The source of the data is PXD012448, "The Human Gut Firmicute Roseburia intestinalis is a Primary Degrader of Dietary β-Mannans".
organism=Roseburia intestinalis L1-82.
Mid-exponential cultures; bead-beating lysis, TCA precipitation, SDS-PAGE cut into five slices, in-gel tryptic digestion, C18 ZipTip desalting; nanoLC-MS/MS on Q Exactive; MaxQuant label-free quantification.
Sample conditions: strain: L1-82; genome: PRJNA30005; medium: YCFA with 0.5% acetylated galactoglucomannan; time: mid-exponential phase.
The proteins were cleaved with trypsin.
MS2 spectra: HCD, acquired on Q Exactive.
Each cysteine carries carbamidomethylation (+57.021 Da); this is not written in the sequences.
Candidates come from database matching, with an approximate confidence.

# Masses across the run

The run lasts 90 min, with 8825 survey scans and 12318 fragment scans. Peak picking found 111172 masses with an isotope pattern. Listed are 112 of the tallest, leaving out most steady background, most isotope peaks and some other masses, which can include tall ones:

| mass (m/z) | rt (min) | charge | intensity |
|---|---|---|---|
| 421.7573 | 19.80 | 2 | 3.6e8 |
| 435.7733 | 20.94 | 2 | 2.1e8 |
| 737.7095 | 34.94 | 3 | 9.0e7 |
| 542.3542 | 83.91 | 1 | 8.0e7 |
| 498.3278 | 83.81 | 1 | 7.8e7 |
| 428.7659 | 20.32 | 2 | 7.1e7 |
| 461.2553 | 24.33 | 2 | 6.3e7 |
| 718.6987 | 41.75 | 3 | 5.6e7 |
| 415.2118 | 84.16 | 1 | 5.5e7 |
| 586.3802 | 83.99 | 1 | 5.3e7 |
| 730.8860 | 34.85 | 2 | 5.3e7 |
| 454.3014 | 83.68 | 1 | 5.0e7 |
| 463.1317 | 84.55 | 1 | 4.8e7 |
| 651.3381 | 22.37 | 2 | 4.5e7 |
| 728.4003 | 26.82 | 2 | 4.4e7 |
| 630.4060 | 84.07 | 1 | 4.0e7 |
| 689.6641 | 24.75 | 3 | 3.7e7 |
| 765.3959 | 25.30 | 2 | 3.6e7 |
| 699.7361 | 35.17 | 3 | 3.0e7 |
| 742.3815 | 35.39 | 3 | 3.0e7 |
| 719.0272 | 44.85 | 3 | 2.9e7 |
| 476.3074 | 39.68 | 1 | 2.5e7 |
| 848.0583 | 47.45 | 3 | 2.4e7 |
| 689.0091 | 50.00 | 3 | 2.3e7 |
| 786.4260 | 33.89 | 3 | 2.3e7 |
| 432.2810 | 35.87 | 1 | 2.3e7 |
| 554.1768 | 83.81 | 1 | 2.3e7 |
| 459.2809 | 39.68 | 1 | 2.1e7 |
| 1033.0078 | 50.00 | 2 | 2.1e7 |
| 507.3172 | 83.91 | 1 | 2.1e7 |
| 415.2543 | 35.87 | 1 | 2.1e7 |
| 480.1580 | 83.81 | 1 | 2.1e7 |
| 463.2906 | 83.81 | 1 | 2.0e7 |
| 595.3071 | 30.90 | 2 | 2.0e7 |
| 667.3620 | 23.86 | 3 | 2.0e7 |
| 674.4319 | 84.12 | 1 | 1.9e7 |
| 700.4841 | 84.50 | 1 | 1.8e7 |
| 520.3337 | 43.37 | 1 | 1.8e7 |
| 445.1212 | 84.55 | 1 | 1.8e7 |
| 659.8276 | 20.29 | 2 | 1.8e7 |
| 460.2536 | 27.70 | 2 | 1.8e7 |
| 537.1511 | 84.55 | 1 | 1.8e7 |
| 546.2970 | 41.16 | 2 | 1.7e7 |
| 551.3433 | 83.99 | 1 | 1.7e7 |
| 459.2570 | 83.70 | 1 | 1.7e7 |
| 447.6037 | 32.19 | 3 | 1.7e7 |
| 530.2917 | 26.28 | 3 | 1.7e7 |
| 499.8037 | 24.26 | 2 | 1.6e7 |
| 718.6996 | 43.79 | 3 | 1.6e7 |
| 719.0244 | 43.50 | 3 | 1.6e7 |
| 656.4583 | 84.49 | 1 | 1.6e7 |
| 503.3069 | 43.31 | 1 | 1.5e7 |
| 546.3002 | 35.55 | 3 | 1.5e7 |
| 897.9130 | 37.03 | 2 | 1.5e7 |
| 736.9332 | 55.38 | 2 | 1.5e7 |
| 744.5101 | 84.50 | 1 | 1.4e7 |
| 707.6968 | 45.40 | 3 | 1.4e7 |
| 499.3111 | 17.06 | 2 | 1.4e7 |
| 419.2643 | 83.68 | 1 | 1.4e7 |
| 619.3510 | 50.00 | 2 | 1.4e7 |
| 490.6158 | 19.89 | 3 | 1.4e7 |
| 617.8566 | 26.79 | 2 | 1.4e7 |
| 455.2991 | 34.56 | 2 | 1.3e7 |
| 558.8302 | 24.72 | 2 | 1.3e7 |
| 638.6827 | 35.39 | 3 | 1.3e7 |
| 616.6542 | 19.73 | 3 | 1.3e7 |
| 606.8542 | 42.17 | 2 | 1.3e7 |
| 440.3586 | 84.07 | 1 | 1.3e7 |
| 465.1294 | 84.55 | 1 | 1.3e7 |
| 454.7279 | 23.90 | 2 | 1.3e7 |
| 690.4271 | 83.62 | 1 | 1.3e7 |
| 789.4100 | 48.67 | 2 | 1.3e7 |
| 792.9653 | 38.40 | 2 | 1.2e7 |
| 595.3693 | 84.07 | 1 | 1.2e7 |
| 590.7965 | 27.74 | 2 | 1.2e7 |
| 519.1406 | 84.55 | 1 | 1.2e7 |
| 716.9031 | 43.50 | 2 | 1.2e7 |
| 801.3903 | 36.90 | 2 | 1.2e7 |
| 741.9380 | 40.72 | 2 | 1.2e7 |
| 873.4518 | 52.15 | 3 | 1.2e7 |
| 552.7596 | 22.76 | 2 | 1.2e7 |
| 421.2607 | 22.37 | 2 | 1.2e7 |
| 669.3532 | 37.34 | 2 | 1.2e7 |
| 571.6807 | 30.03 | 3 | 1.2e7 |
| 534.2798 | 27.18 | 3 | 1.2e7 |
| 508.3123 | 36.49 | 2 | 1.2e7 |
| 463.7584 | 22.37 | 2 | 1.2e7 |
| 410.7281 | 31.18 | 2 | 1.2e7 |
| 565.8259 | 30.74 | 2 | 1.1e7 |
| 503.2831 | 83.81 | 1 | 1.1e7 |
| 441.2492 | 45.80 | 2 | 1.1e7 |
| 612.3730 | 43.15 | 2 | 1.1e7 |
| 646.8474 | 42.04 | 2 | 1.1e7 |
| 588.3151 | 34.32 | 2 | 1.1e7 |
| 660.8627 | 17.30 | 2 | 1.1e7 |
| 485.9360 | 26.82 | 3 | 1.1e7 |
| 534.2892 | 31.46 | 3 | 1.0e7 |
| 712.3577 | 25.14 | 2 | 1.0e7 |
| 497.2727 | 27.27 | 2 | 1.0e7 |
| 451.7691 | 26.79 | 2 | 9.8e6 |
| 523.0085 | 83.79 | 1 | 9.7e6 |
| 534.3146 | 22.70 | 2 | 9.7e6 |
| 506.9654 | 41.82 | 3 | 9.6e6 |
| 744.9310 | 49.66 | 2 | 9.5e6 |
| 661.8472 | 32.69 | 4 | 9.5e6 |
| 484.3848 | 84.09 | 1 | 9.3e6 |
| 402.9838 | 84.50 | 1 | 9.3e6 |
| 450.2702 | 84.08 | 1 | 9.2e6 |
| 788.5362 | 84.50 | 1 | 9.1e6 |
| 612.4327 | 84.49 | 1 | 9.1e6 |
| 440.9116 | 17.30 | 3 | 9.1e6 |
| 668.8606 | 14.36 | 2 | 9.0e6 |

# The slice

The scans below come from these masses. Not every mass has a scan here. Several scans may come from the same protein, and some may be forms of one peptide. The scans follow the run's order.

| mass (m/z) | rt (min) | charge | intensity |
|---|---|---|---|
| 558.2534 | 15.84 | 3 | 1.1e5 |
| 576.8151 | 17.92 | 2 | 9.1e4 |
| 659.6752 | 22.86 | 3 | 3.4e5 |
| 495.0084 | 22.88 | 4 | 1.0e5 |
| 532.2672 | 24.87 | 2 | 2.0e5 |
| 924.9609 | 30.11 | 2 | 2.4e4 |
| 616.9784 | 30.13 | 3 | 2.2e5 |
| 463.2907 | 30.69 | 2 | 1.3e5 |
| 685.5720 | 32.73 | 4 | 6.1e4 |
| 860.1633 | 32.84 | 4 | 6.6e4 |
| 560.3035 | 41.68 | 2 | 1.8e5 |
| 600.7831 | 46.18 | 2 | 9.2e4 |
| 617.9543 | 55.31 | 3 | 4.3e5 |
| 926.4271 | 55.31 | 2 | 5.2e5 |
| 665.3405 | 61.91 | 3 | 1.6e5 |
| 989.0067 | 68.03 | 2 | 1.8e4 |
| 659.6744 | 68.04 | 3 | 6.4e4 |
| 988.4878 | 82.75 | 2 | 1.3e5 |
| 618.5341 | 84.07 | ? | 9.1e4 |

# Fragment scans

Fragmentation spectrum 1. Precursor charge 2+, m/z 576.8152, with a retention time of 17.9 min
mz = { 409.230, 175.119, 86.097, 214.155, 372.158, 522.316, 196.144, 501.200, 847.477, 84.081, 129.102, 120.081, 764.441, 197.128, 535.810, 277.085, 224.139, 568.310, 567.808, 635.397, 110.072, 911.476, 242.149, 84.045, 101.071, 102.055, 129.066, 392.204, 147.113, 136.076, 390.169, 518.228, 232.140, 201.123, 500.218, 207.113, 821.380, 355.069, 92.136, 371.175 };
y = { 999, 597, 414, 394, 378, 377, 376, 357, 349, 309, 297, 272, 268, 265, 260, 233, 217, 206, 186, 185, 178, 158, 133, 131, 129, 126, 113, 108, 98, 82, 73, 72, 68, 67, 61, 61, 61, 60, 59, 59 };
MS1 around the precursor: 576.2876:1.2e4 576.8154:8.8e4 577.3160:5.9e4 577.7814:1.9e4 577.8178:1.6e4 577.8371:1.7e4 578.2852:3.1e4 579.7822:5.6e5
Candidates:
  QIM[Oxidation]EIIPHR, probability 99%
Source protein: 3-hydroxyacyl-[acyl-carrier-protein] dehydratase (fabZ, C7G5K8)
Peak annotations: immonium E-H2O 84.045; immonium L/I 86.097; a1 101.071; immonium E 102.055; immonium H 110.072; y1 175.119; a2 214.155; b2-H2O 224.139; b2 242.149; internal M[Oxidation]E 277.085; b3-H2O 371.175; b3-NH3 372.158; internal IM[Oxidation]E 390.169; y3-NH3 392.204; y3 409.230; b4-H2O 500.218; b4-NH3 501.200; b4 518.228; y4 522.316; precursor-H2O++ 567.808; precursor-H2O++ 13C 568.310; y5 635.397; y6 764.441; y7-CH4SO 847.477; y7 911.476

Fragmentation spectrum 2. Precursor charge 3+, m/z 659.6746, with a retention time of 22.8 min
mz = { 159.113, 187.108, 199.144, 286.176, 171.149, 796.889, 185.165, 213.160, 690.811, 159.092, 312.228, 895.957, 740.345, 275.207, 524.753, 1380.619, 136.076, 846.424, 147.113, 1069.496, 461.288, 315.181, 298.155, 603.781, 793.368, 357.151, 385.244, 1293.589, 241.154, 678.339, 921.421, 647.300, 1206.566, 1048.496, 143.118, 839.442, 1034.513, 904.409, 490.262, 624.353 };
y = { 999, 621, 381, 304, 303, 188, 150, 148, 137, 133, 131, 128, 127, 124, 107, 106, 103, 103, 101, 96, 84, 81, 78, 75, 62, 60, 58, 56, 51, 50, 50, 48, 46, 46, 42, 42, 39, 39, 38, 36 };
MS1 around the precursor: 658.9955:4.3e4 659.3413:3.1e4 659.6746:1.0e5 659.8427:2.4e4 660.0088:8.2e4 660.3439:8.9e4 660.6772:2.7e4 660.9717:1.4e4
Candidates:
  SVVVLVSSHDDNTYWKK, probability 99%
Source protein: Peptidase C39-like domain-containing protein (RIL182_01041, C7G6M4)
Peak annotations: immonium Y 136.076; y1 147.113; immonium W 159.092; a2 159.113; internal VV-CO 171.149; internal VL-CO 185.165; b2 187.108; internal VV 199.144; internal VL 213.160; y2 275.207; b3 286.176; internal VVL 312.228; internal WK 315.181; b4 385.244; y3 461.288; y9++ 603.781; y4 624.353; y10++ 647.300; y11++ 690.811; y12++ 740.345; y13++ 796.889; y6 839.442; y14++ 846.424; y15++ 895.957; y8 1069.496; y9 1206.566; y10 1293.589; y11 1380.619

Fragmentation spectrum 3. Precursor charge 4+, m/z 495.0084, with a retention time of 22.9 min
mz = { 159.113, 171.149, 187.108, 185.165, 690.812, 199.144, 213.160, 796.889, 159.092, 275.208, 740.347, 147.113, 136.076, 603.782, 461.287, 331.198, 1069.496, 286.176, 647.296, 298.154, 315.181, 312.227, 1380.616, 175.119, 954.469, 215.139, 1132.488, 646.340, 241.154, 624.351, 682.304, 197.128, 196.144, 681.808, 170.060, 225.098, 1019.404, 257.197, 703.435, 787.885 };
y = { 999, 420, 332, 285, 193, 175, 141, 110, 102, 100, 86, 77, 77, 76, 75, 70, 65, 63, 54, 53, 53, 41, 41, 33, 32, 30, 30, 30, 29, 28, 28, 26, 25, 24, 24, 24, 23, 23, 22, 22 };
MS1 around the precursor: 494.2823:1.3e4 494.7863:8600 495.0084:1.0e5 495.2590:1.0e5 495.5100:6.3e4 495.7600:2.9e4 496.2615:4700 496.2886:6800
The same neutral mass as scan 2, at another charge and at about the same time. Shared peaks include scan 2's y4, y8, y9++, y10++, y11, y11++, y12++ and y13++.
Candidates:
  SVVVLVSSHDDNTYWKK, probability 99%
Source protein: Peptidase C39-like domain-containing protein (RIL182_01041, C7G6M4)
Peak annotations: immonium Y 136.076; y1 147.113; immonium W 159.092; a2 159.113; internal VV-CO 171.149; internal VL-CO 185.165; b2 187.108; internal VV 199.144; internal VL 213.160; internal SH 225.098; y2-H2O 257.197; y2 275.208; b3 286.176; internal VVL 312.227; internal WK 315.181; y3 461.287; y9++ 603.782; y4 624.351; y10++ 647.296; y11-H2O++ 681.808; y11-NH3++ 682.304; y11++ 690.812; y12++ 740.347; y13-H2O++ 787.885; y13++ 796.889; y7 954.469; y8 1069.496; y11 1380.616

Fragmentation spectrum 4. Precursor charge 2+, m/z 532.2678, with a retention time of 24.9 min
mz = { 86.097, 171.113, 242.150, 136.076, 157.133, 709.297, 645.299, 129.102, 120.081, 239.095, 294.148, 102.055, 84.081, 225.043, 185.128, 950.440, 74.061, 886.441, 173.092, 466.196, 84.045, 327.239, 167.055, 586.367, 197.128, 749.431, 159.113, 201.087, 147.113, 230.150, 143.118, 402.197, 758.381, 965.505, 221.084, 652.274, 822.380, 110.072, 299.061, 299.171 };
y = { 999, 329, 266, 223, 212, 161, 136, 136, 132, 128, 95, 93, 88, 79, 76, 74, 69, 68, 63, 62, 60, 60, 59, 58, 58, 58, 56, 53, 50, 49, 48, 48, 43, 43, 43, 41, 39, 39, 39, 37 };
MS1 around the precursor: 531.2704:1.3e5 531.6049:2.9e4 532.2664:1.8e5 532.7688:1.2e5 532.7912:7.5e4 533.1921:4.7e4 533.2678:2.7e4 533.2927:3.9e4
Candidates:
  IGAIGWGDM[Oxidation]K, probability 99%
Source protein: Peptidase C39-like domain-containing protein (RIL182_01041, C7G6M4)
Peak annotations: immonium K-NH3 84.081; immonium L/I 86.097; y1-H2O 129.102; a2 143.118; y1 147.113; internal AI-CO 157.133; b2 171.113; internal AI 185.128; y2-CH4SO 230.150; b3 242.150; y2 294.148; internal GAIG 299.171; y4-CH4SO 402.197; y4 466.196; y6-CH4SO 645.299; y5 652.274; y6 709.297; y7-CH4SO 758.381; y7 822.380; y9-CH4SO 886.441; y9 950.440

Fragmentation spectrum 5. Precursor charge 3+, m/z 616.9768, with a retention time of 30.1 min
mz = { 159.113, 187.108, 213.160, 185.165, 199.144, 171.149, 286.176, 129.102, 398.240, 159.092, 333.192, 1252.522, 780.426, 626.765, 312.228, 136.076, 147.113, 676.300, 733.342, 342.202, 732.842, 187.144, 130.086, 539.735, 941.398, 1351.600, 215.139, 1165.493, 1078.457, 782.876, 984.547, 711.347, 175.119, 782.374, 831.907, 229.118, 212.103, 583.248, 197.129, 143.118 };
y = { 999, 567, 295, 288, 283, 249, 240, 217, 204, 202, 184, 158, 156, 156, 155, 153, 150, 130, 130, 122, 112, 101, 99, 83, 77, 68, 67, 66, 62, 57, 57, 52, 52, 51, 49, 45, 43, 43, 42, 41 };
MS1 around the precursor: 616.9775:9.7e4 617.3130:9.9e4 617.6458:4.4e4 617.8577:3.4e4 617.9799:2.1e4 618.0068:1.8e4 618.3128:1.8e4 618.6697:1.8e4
Against scan 2, the neutral mass is about 128.09 Da lighter. Recurring here: that scan's b2, b3 and y1. Shifted by that mass, divided by the ion's charge: that scan's y3 to 333.192 (y2 here), y6 to 711.347 (y5 here), y8 to 941.398 (y7 here), y9 to 1078.457 (y8 here), y9++ to 539.735 (y8++ here).
Candidates:
  SVVVLVSSHDDNTYWK, probability 99%
Source protein: Peptidase C39-like domain-containing protein (RIL182_01041, C7G6M4)
Peak annotations: y1-H2O 129.102; y1-NH3 130.086; immonium Y 136.076; y1 147.113; immonium W 159.092; a2 159.113; internal VV-CO 171.149; internal VL-CO 185.165; b2 187.108; internal VV 199.144; internal VL 213.160; b3 286.176; internal VVL 312.228; y2 333.192; y8++ 539.735; y9++ 583.248; y10++ 626.765; y11++ 676.300; y5 711.347; y12++ 732.842; y12++ 13C 733.342; y13++ 782.374; y13++ 13C 782.876; y14++ 831.907; y7 941.398; y8 1078.457; y9 1165.493; y10 1252.522; y11 1351.600

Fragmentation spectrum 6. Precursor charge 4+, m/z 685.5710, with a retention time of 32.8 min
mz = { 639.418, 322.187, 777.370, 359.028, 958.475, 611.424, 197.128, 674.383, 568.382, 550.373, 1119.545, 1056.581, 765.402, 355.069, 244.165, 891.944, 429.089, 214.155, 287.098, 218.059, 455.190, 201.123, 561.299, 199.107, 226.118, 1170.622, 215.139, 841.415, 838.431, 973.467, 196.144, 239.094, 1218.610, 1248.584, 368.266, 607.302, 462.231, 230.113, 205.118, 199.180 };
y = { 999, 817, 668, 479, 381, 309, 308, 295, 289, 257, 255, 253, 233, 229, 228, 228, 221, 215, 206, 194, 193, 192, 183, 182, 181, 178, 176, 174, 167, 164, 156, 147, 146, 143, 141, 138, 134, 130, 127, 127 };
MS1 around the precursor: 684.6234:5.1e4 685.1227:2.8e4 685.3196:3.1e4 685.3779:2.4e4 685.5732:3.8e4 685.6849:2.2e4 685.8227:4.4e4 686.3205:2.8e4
Candidates:
  CGFDAELYTKPQDYETFRDQVR picked at isotope +1, probability 90%
Source protein: Peptidase C39-like domain-containing protein (RIL182_01041, C7G6M4)
Peak annotations: b2 218.059; y9++ 607.302; y12++ 777.370; y13++ 841.415; y14++ 891.944; y15++ 973.467

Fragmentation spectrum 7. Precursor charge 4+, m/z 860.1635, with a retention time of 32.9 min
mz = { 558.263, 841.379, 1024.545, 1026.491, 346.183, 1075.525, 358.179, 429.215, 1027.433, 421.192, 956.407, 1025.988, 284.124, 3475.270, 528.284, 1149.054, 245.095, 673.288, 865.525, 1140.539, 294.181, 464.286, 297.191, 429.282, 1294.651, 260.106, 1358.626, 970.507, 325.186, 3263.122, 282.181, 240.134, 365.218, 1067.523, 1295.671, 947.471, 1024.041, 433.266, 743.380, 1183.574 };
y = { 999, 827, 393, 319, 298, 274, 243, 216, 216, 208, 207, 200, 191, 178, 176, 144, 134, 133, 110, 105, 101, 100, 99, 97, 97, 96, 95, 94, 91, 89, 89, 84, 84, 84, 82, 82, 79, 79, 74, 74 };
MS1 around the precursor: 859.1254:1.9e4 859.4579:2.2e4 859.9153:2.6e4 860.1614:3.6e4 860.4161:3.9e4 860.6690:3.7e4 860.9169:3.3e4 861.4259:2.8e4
Candidates:
  KTGGHYVNISLYKEDTDEVFLADPADPDGNR picked at isotope +1, probability 90%
Source protein: Peptidase C39-like domain-containing protein (RIL182_01041, C7G6M4)
Peak annotations: internal ADP 284.124; y3 346.183; y8++ 421.192; b8++ 429.215; y5 558.263; y6 673.288; b7 743.380; y8 841.379; y9 956.407; b9 970.507; b18++ 1025.988; b18++ 13C 1026.491; y10 1027.433; b19++ 1075.525; b20++ 1149.054

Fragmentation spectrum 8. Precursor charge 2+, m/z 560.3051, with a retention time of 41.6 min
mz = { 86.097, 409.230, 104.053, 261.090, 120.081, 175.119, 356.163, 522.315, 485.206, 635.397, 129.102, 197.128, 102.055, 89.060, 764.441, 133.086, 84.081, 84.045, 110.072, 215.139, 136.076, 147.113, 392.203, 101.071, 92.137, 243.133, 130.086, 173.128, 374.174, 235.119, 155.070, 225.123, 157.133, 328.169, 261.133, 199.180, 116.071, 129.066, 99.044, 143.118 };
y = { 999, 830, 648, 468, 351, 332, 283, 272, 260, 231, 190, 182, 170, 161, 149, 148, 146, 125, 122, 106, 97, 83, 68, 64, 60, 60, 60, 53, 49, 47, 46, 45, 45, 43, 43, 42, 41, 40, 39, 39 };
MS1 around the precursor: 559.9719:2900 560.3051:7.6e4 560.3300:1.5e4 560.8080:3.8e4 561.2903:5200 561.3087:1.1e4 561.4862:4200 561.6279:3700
Compared with scan 1, the neutral mass is about 33.02 Da lighter. Recurring here: scan 1's y1, y3, y4, y5 and y6. Moved by the same mass: scan 1's b4 to 485.206.
Candidates:
  [Gln->pyro-Glu]-QIMEIIPHR, probability 99%
Source protein: 3-hydroxyacyl-[acyl-carrier-protein] dehydratase (fabZ, C7G5K8)
Peak annotations: a1 84.045; immonium L/I 86.097; immonium Q 101.071; immonium E 102.055; immonium M 104.053; immonium H 110.072; y1 175.119; a2 197.128; internal EI-CO 215.139; b2 225.123; internal PH 235.119; internal EI 243.133; internal ME 261.090; a3 328.169; b3 356.163; internal IME 374.174; y3-NH3 392.203; y3 409.230; b4 485.206; y4 522.315; y5 635.397; y6 764.441

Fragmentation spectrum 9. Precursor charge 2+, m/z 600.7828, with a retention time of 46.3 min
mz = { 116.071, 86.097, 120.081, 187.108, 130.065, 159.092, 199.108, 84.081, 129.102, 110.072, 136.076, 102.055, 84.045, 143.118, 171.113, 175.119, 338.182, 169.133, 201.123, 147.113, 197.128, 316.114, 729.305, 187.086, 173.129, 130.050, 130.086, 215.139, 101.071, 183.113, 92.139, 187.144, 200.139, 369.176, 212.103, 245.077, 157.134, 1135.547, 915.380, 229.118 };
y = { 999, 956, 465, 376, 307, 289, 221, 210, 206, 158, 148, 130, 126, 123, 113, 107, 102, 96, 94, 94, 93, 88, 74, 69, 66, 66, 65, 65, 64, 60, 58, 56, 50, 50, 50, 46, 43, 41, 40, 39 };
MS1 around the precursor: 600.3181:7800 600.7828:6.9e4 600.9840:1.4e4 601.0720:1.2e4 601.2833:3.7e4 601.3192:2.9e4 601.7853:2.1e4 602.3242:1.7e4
Candidates:
  QDGIDEAWVAP, probability 70%
  something else, probability 30%
Source protein: Peptidase C39-like domain-containing protein (RIL182_01041, C7G6M4), if the peptide is right
Peak annotations: immonium E-H2O 84.045; immonium L/I 86.097; a1 101.071; immonium E 102.055; y1 116.071; internal GI-CO 143.118; immonium W 159.092; internal GI 171.113; y2 187.108; internal ID-CO 201.123; internal ID 229.118; internal DE 245.077; internal DEA 316.114; b7 729.305; b8 915.380

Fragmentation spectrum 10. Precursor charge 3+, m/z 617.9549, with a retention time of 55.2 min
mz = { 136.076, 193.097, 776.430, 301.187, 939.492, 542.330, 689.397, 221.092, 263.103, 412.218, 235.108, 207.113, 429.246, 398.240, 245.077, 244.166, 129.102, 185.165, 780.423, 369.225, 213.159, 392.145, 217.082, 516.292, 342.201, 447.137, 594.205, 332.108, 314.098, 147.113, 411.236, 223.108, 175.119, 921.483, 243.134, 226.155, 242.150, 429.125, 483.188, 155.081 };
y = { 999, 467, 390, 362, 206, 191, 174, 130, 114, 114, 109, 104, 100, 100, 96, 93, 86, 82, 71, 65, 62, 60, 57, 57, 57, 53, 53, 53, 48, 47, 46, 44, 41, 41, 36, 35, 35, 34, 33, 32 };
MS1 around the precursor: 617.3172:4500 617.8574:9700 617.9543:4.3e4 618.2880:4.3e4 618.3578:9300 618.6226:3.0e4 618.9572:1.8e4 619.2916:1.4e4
Candidates:
  GYFDESDVYSFLQGPK, probability 99%
Source protein: Peptidase C39-like domain-containing protein (RIL182_01041, C7G6M4)
Peak annotations: y1-H2O 129.102; immonium Y 136.076; y1 147.113; internal GP 155.081; a2 193.097; internal SF-CO 207.113; internal ES 217.082; b2 221.092; y2-H2O 226.155; internal SF 235.108; internal LQ 242.150; y2 244.166; internal DE 245.077; internal FD 263.103; y3 301.187; internal DES-H2O 314.098; internal DES 332.108; internal FDE 392.145; y4-H2O 411.236; y4-NH3 412.218; y4 429.246; internal DESD 447.137; b4 483.188; y5 542.330; y6 689.397; y7 776.430; y8-H2O 921.483; y8 939.492

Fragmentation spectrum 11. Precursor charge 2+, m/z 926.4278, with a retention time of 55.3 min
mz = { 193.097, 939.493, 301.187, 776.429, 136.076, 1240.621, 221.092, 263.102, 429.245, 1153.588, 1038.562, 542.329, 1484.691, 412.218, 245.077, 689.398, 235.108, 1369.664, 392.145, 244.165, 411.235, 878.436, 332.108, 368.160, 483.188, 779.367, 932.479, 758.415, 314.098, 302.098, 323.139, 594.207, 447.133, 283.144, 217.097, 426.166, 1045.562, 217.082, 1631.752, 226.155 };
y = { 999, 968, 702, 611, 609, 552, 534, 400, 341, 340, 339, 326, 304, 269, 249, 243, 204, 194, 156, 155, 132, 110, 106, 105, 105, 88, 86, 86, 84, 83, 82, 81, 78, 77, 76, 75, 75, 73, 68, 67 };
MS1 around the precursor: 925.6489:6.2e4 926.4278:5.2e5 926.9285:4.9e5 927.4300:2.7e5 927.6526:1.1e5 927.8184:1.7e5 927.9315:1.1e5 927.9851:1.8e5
The same neutral mass as scan 10, in a different charge state and at about the same time. The peaks in common include that scan's b4, y2, y3, y4, y5, y6, y7 and y8.
Candidates:
  GYFDESDVYSFLQGPK, probability 99%
Source protein: Peptidase C39-like domain-containing protein (RIL182_01041, C7G6M4)
Peak annotations: immonium Y 136.076; a2 193.097; internal ES 217.082; internal SF-H2O 217.097; b2 221.092; y2-H2O 226.155; internal SF 235.108; y2 244.165; internal DE 245.077; internal FD 263.102; y3 301.187; internal DES-H2O 314.098; internal DES 332.108; b3 368.160; internal FDE 392.145; y4-H2O 411.235; y4-NH3 412.218; internal YFD 426.166; y4 429.245; internal DESD 447.133; b4 483.188; y5 542.329; y6 689.398; y7-H2O 758.415; y7 776.429; y8 939.493; y9 1038.562; y10 1153.588; y11 1240.621; y12 1369.664; y13 1484.691; y14 1631.752

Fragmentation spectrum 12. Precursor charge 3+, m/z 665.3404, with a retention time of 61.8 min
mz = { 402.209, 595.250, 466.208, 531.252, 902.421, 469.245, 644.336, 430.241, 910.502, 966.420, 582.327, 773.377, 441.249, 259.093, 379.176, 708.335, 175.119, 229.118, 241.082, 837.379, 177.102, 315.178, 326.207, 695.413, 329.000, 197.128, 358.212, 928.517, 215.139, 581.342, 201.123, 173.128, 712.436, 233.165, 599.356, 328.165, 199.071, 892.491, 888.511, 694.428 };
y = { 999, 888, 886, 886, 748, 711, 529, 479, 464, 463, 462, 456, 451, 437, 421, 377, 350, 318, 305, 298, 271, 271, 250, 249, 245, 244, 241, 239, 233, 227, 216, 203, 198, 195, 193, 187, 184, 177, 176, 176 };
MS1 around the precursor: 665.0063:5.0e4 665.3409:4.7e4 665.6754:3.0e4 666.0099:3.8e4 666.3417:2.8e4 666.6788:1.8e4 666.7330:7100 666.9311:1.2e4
Candidates:
  QPFLLIDTVEELESGM[Oxidation]R picked at isotope +1, probability 99%
Source protein: 3-hydroxyacyl-[acyl-carrier-protein] dehydratase (fabZ, C7G5K8)
Peak annotations: internal TV-CO 173.128; y1 175.119; internal TV 201.123; internal ID 229.118; internal EE-H2O 241.082; internal EE 259.093; y3-CH4SO 315.178; internal PFL 358.212; y3 379.176; y4-CH4SO 402.209; y4 466.208; b4-NH3 469.245; y5-CH4SO 531.252; b5-H2O 581.342; b5-NH3 582.327; y5 595.250; b5 599.356; y6-CH4SO 644.336; b6-H2O 694.428; b6-NH3 695.413; y6 708.335; b6 712.436; y7-CH4SO 773.377; y7 837.379; y8-CH4SO 902.421; b8-H2O 910.502; b8 928.517; y8 966.420

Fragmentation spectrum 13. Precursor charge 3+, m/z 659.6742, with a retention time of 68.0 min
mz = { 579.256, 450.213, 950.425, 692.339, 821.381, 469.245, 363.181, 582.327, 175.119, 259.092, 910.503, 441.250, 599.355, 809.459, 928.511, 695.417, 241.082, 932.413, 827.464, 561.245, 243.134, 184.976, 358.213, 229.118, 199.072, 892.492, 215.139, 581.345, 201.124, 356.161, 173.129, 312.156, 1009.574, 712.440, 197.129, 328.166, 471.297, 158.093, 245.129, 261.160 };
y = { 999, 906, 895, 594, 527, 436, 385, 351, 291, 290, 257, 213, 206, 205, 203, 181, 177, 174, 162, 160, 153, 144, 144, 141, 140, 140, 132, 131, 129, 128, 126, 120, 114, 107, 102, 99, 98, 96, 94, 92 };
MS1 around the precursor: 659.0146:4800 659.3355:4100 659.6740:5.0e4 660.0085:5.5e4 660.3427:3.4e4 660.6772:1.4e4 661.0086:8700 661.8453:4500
Candidates:
  QPFLLIDTVEELESGMR, probability 99%
Source protein: 3-hydroxyacyl-[acyl-carrier-protein] dehydratase (fabZ, C7G5K8)
Peak annotations: y1-NH3 158.093; internal TV-CO 173.129; y1 175.119; internal TV 201.124; internal EL-CO 215.139; internal ID 229.118; internal EE-H2O 241.082; internal EL 243.134; internal PF 245.129; internal EE 259.092; internal FL 261.160; b3-NH3 356.161; internal PFL 358.213; y3 363.181; y4 450.213; b4-NH3 469.245; internal PFLL 471.297; y5-H2O 561.245; y5 579.256; b5-H2O 581.345; b5-NH3 582.327; b5 599.355; y6 692.339; b6-NH3 695.417; b6 712.440; b7-H2O 809.459; y7 821.381; b7 827.464; b8-H2O 910.503; b8 928.511; y8-H2O 932.413; y8 950.425; b9-H2O 1009.574

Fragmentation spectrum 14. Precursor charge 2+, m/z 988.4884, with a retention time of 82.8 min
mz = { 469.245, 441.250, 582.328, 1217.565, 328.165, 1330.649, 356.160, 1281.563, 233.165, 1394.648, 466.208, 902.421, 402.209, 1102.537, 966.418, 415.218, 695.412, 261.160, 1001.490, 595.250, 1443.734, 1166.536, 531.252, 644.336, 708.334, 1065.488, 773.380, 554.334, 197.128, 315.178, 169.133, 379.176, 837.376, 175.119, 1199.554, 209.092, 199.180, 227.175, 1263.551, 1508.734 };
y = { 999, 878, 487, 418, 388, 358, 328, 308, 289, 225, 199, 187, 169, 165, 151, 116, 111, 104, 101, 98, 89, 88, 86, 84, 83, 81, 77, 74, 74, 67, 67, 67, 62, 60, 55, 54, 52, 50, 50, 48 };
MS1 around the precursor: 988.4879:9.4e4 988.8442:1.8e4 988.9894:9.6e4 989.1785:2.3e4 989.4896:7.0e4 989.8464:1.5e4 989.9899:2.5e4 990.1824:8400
Candidates:
  [Gln->pyro-Glu]-QPFLLIDTVEELESGM[Oxidation]R, probability 99%
Source protein: 3-hydroxyacyl-[acyl-carrier-protein] dehydratase (fabZ, C7G5K8)
Peak annotations: y1 175.119; internal LL-CO 199.180; b2 209.092; internal LL 227.175; internal FL-CO 233.165; internal FL 261.160; y3-CH4SO 315.178; a3 328.165; b3 356.160; y3 379.176; y4-CH4SO 402.209; a4 441.250; y4 466.208; b4 469.245; y5-CH4SO 531.252; a5 554.334; b5 582.328; y5 595.250; y6-CH4SO 644.336; b6 695.412; y6 708.334; y7-CH4SO 773.380; y7 837.376; y8-CH4SO 902.421; y8 966.418; y9-CH4SO 1001.490; y9 1065.488; y10-CH4SO 1102.537; y10 1166.536; y11-CH4SO 1217.565; y11-H2O 1263.551; y11 1281.563; y12-CH4SO 1330.649; y12 1394.648; y13-CH4SO 1443.734

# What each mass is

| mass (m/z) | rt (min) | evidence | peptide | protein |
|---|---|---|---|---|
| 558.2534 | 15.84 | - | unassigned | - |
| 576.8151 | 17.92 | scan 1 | QIM[Oxidation]EIIPHR | fabZ |
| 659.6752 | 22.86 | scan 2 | SVVVLVSSHDDNTYWKK | Peptidase C39-like domain-containing protein (C7G6M4) |
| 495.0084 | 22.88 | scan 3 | SVVVLVSSHDDNTYWKK | Peptidase C39-like domain-containing protein (C7G6M4) |
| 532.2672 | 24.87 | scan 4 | IGAIGWGDM[Oxidation]K | Peptidase C39-like domain-containing protein (C7G6M4) |
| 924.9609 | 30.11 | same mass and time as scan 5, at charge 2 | SVVVLVSSHDDNTYWK | Peptidase C39-like domain-containing protein (C7G6M4) |
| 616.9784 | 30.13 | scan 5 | SVVVLVSSHDDNTYWK | Peptidase C39-like domain-containing protein (C7G6M4) |
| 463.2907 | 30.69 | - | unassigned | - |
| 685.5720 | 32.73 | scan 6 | CGFDAELYTKPQDYETFRDQVR picked at isotope +1 | Peptidase C39-like domain-containing protein (C7G6M4) |
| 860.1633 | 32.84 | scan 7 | KTGGHYVNISLYKEDTDEVFLADPADPDGNR picked at isotope +1 | Peptidase C39-like domain-containing protein (C7G6M4) |
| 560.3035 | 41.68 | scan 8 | [Gln->pyro-Glu]-QIMEIIPHR | fabZ |
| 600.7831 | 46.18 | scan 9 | QDGIDEAWVAP (uncertain) | Peptidase C39-like domain-containing protein (C7G6M4), if the peptide is right |
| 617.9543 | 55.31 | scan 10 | GYFDESDVYSFLQGPK | Peptidase C39-like domain-containing protein (C7G6M4) |
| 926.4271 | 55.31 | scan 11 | GYFDESDVYSFLQGPK | Peptidase C39-like domain-containing protein (C7G6M4) |
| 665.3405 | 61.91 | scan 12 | QPFLLIDTVEELESGM[Oxidation]R picked at isotope +1 | fabZ |
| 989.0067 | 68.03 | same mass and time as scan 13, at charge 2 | QPFLLIDTVEELESGMR | fabZ |
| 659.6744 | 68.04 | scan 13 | QPFLLIDTVEELESGMR | fabZ |
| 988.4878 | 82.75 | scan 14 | [Gln->pyro-Glu]-QPFLLIDTVEELESGM[Oxidation]R | fabZ |
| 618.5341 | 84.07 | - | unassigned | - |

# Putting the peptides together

- Scans 1, 8, 12, 13 and 14: 2 peptides of 3-hydroxyacyl-[acyl-carrier-protein] dehydratase (fabZ, C7G5K8). These scans cover residues 29-54 of its 163 residues.
- Scans 2, 3, 4, 5, 6, 7, 10 and 11: 6 peptides of Peptidase C39-like domain-containing protein (RIL182_01041, C7G6M4). These scans cover residues 89-104, 169-178, 184-205 and 209-255 of its 300 residues. Scan 9 may belong here too.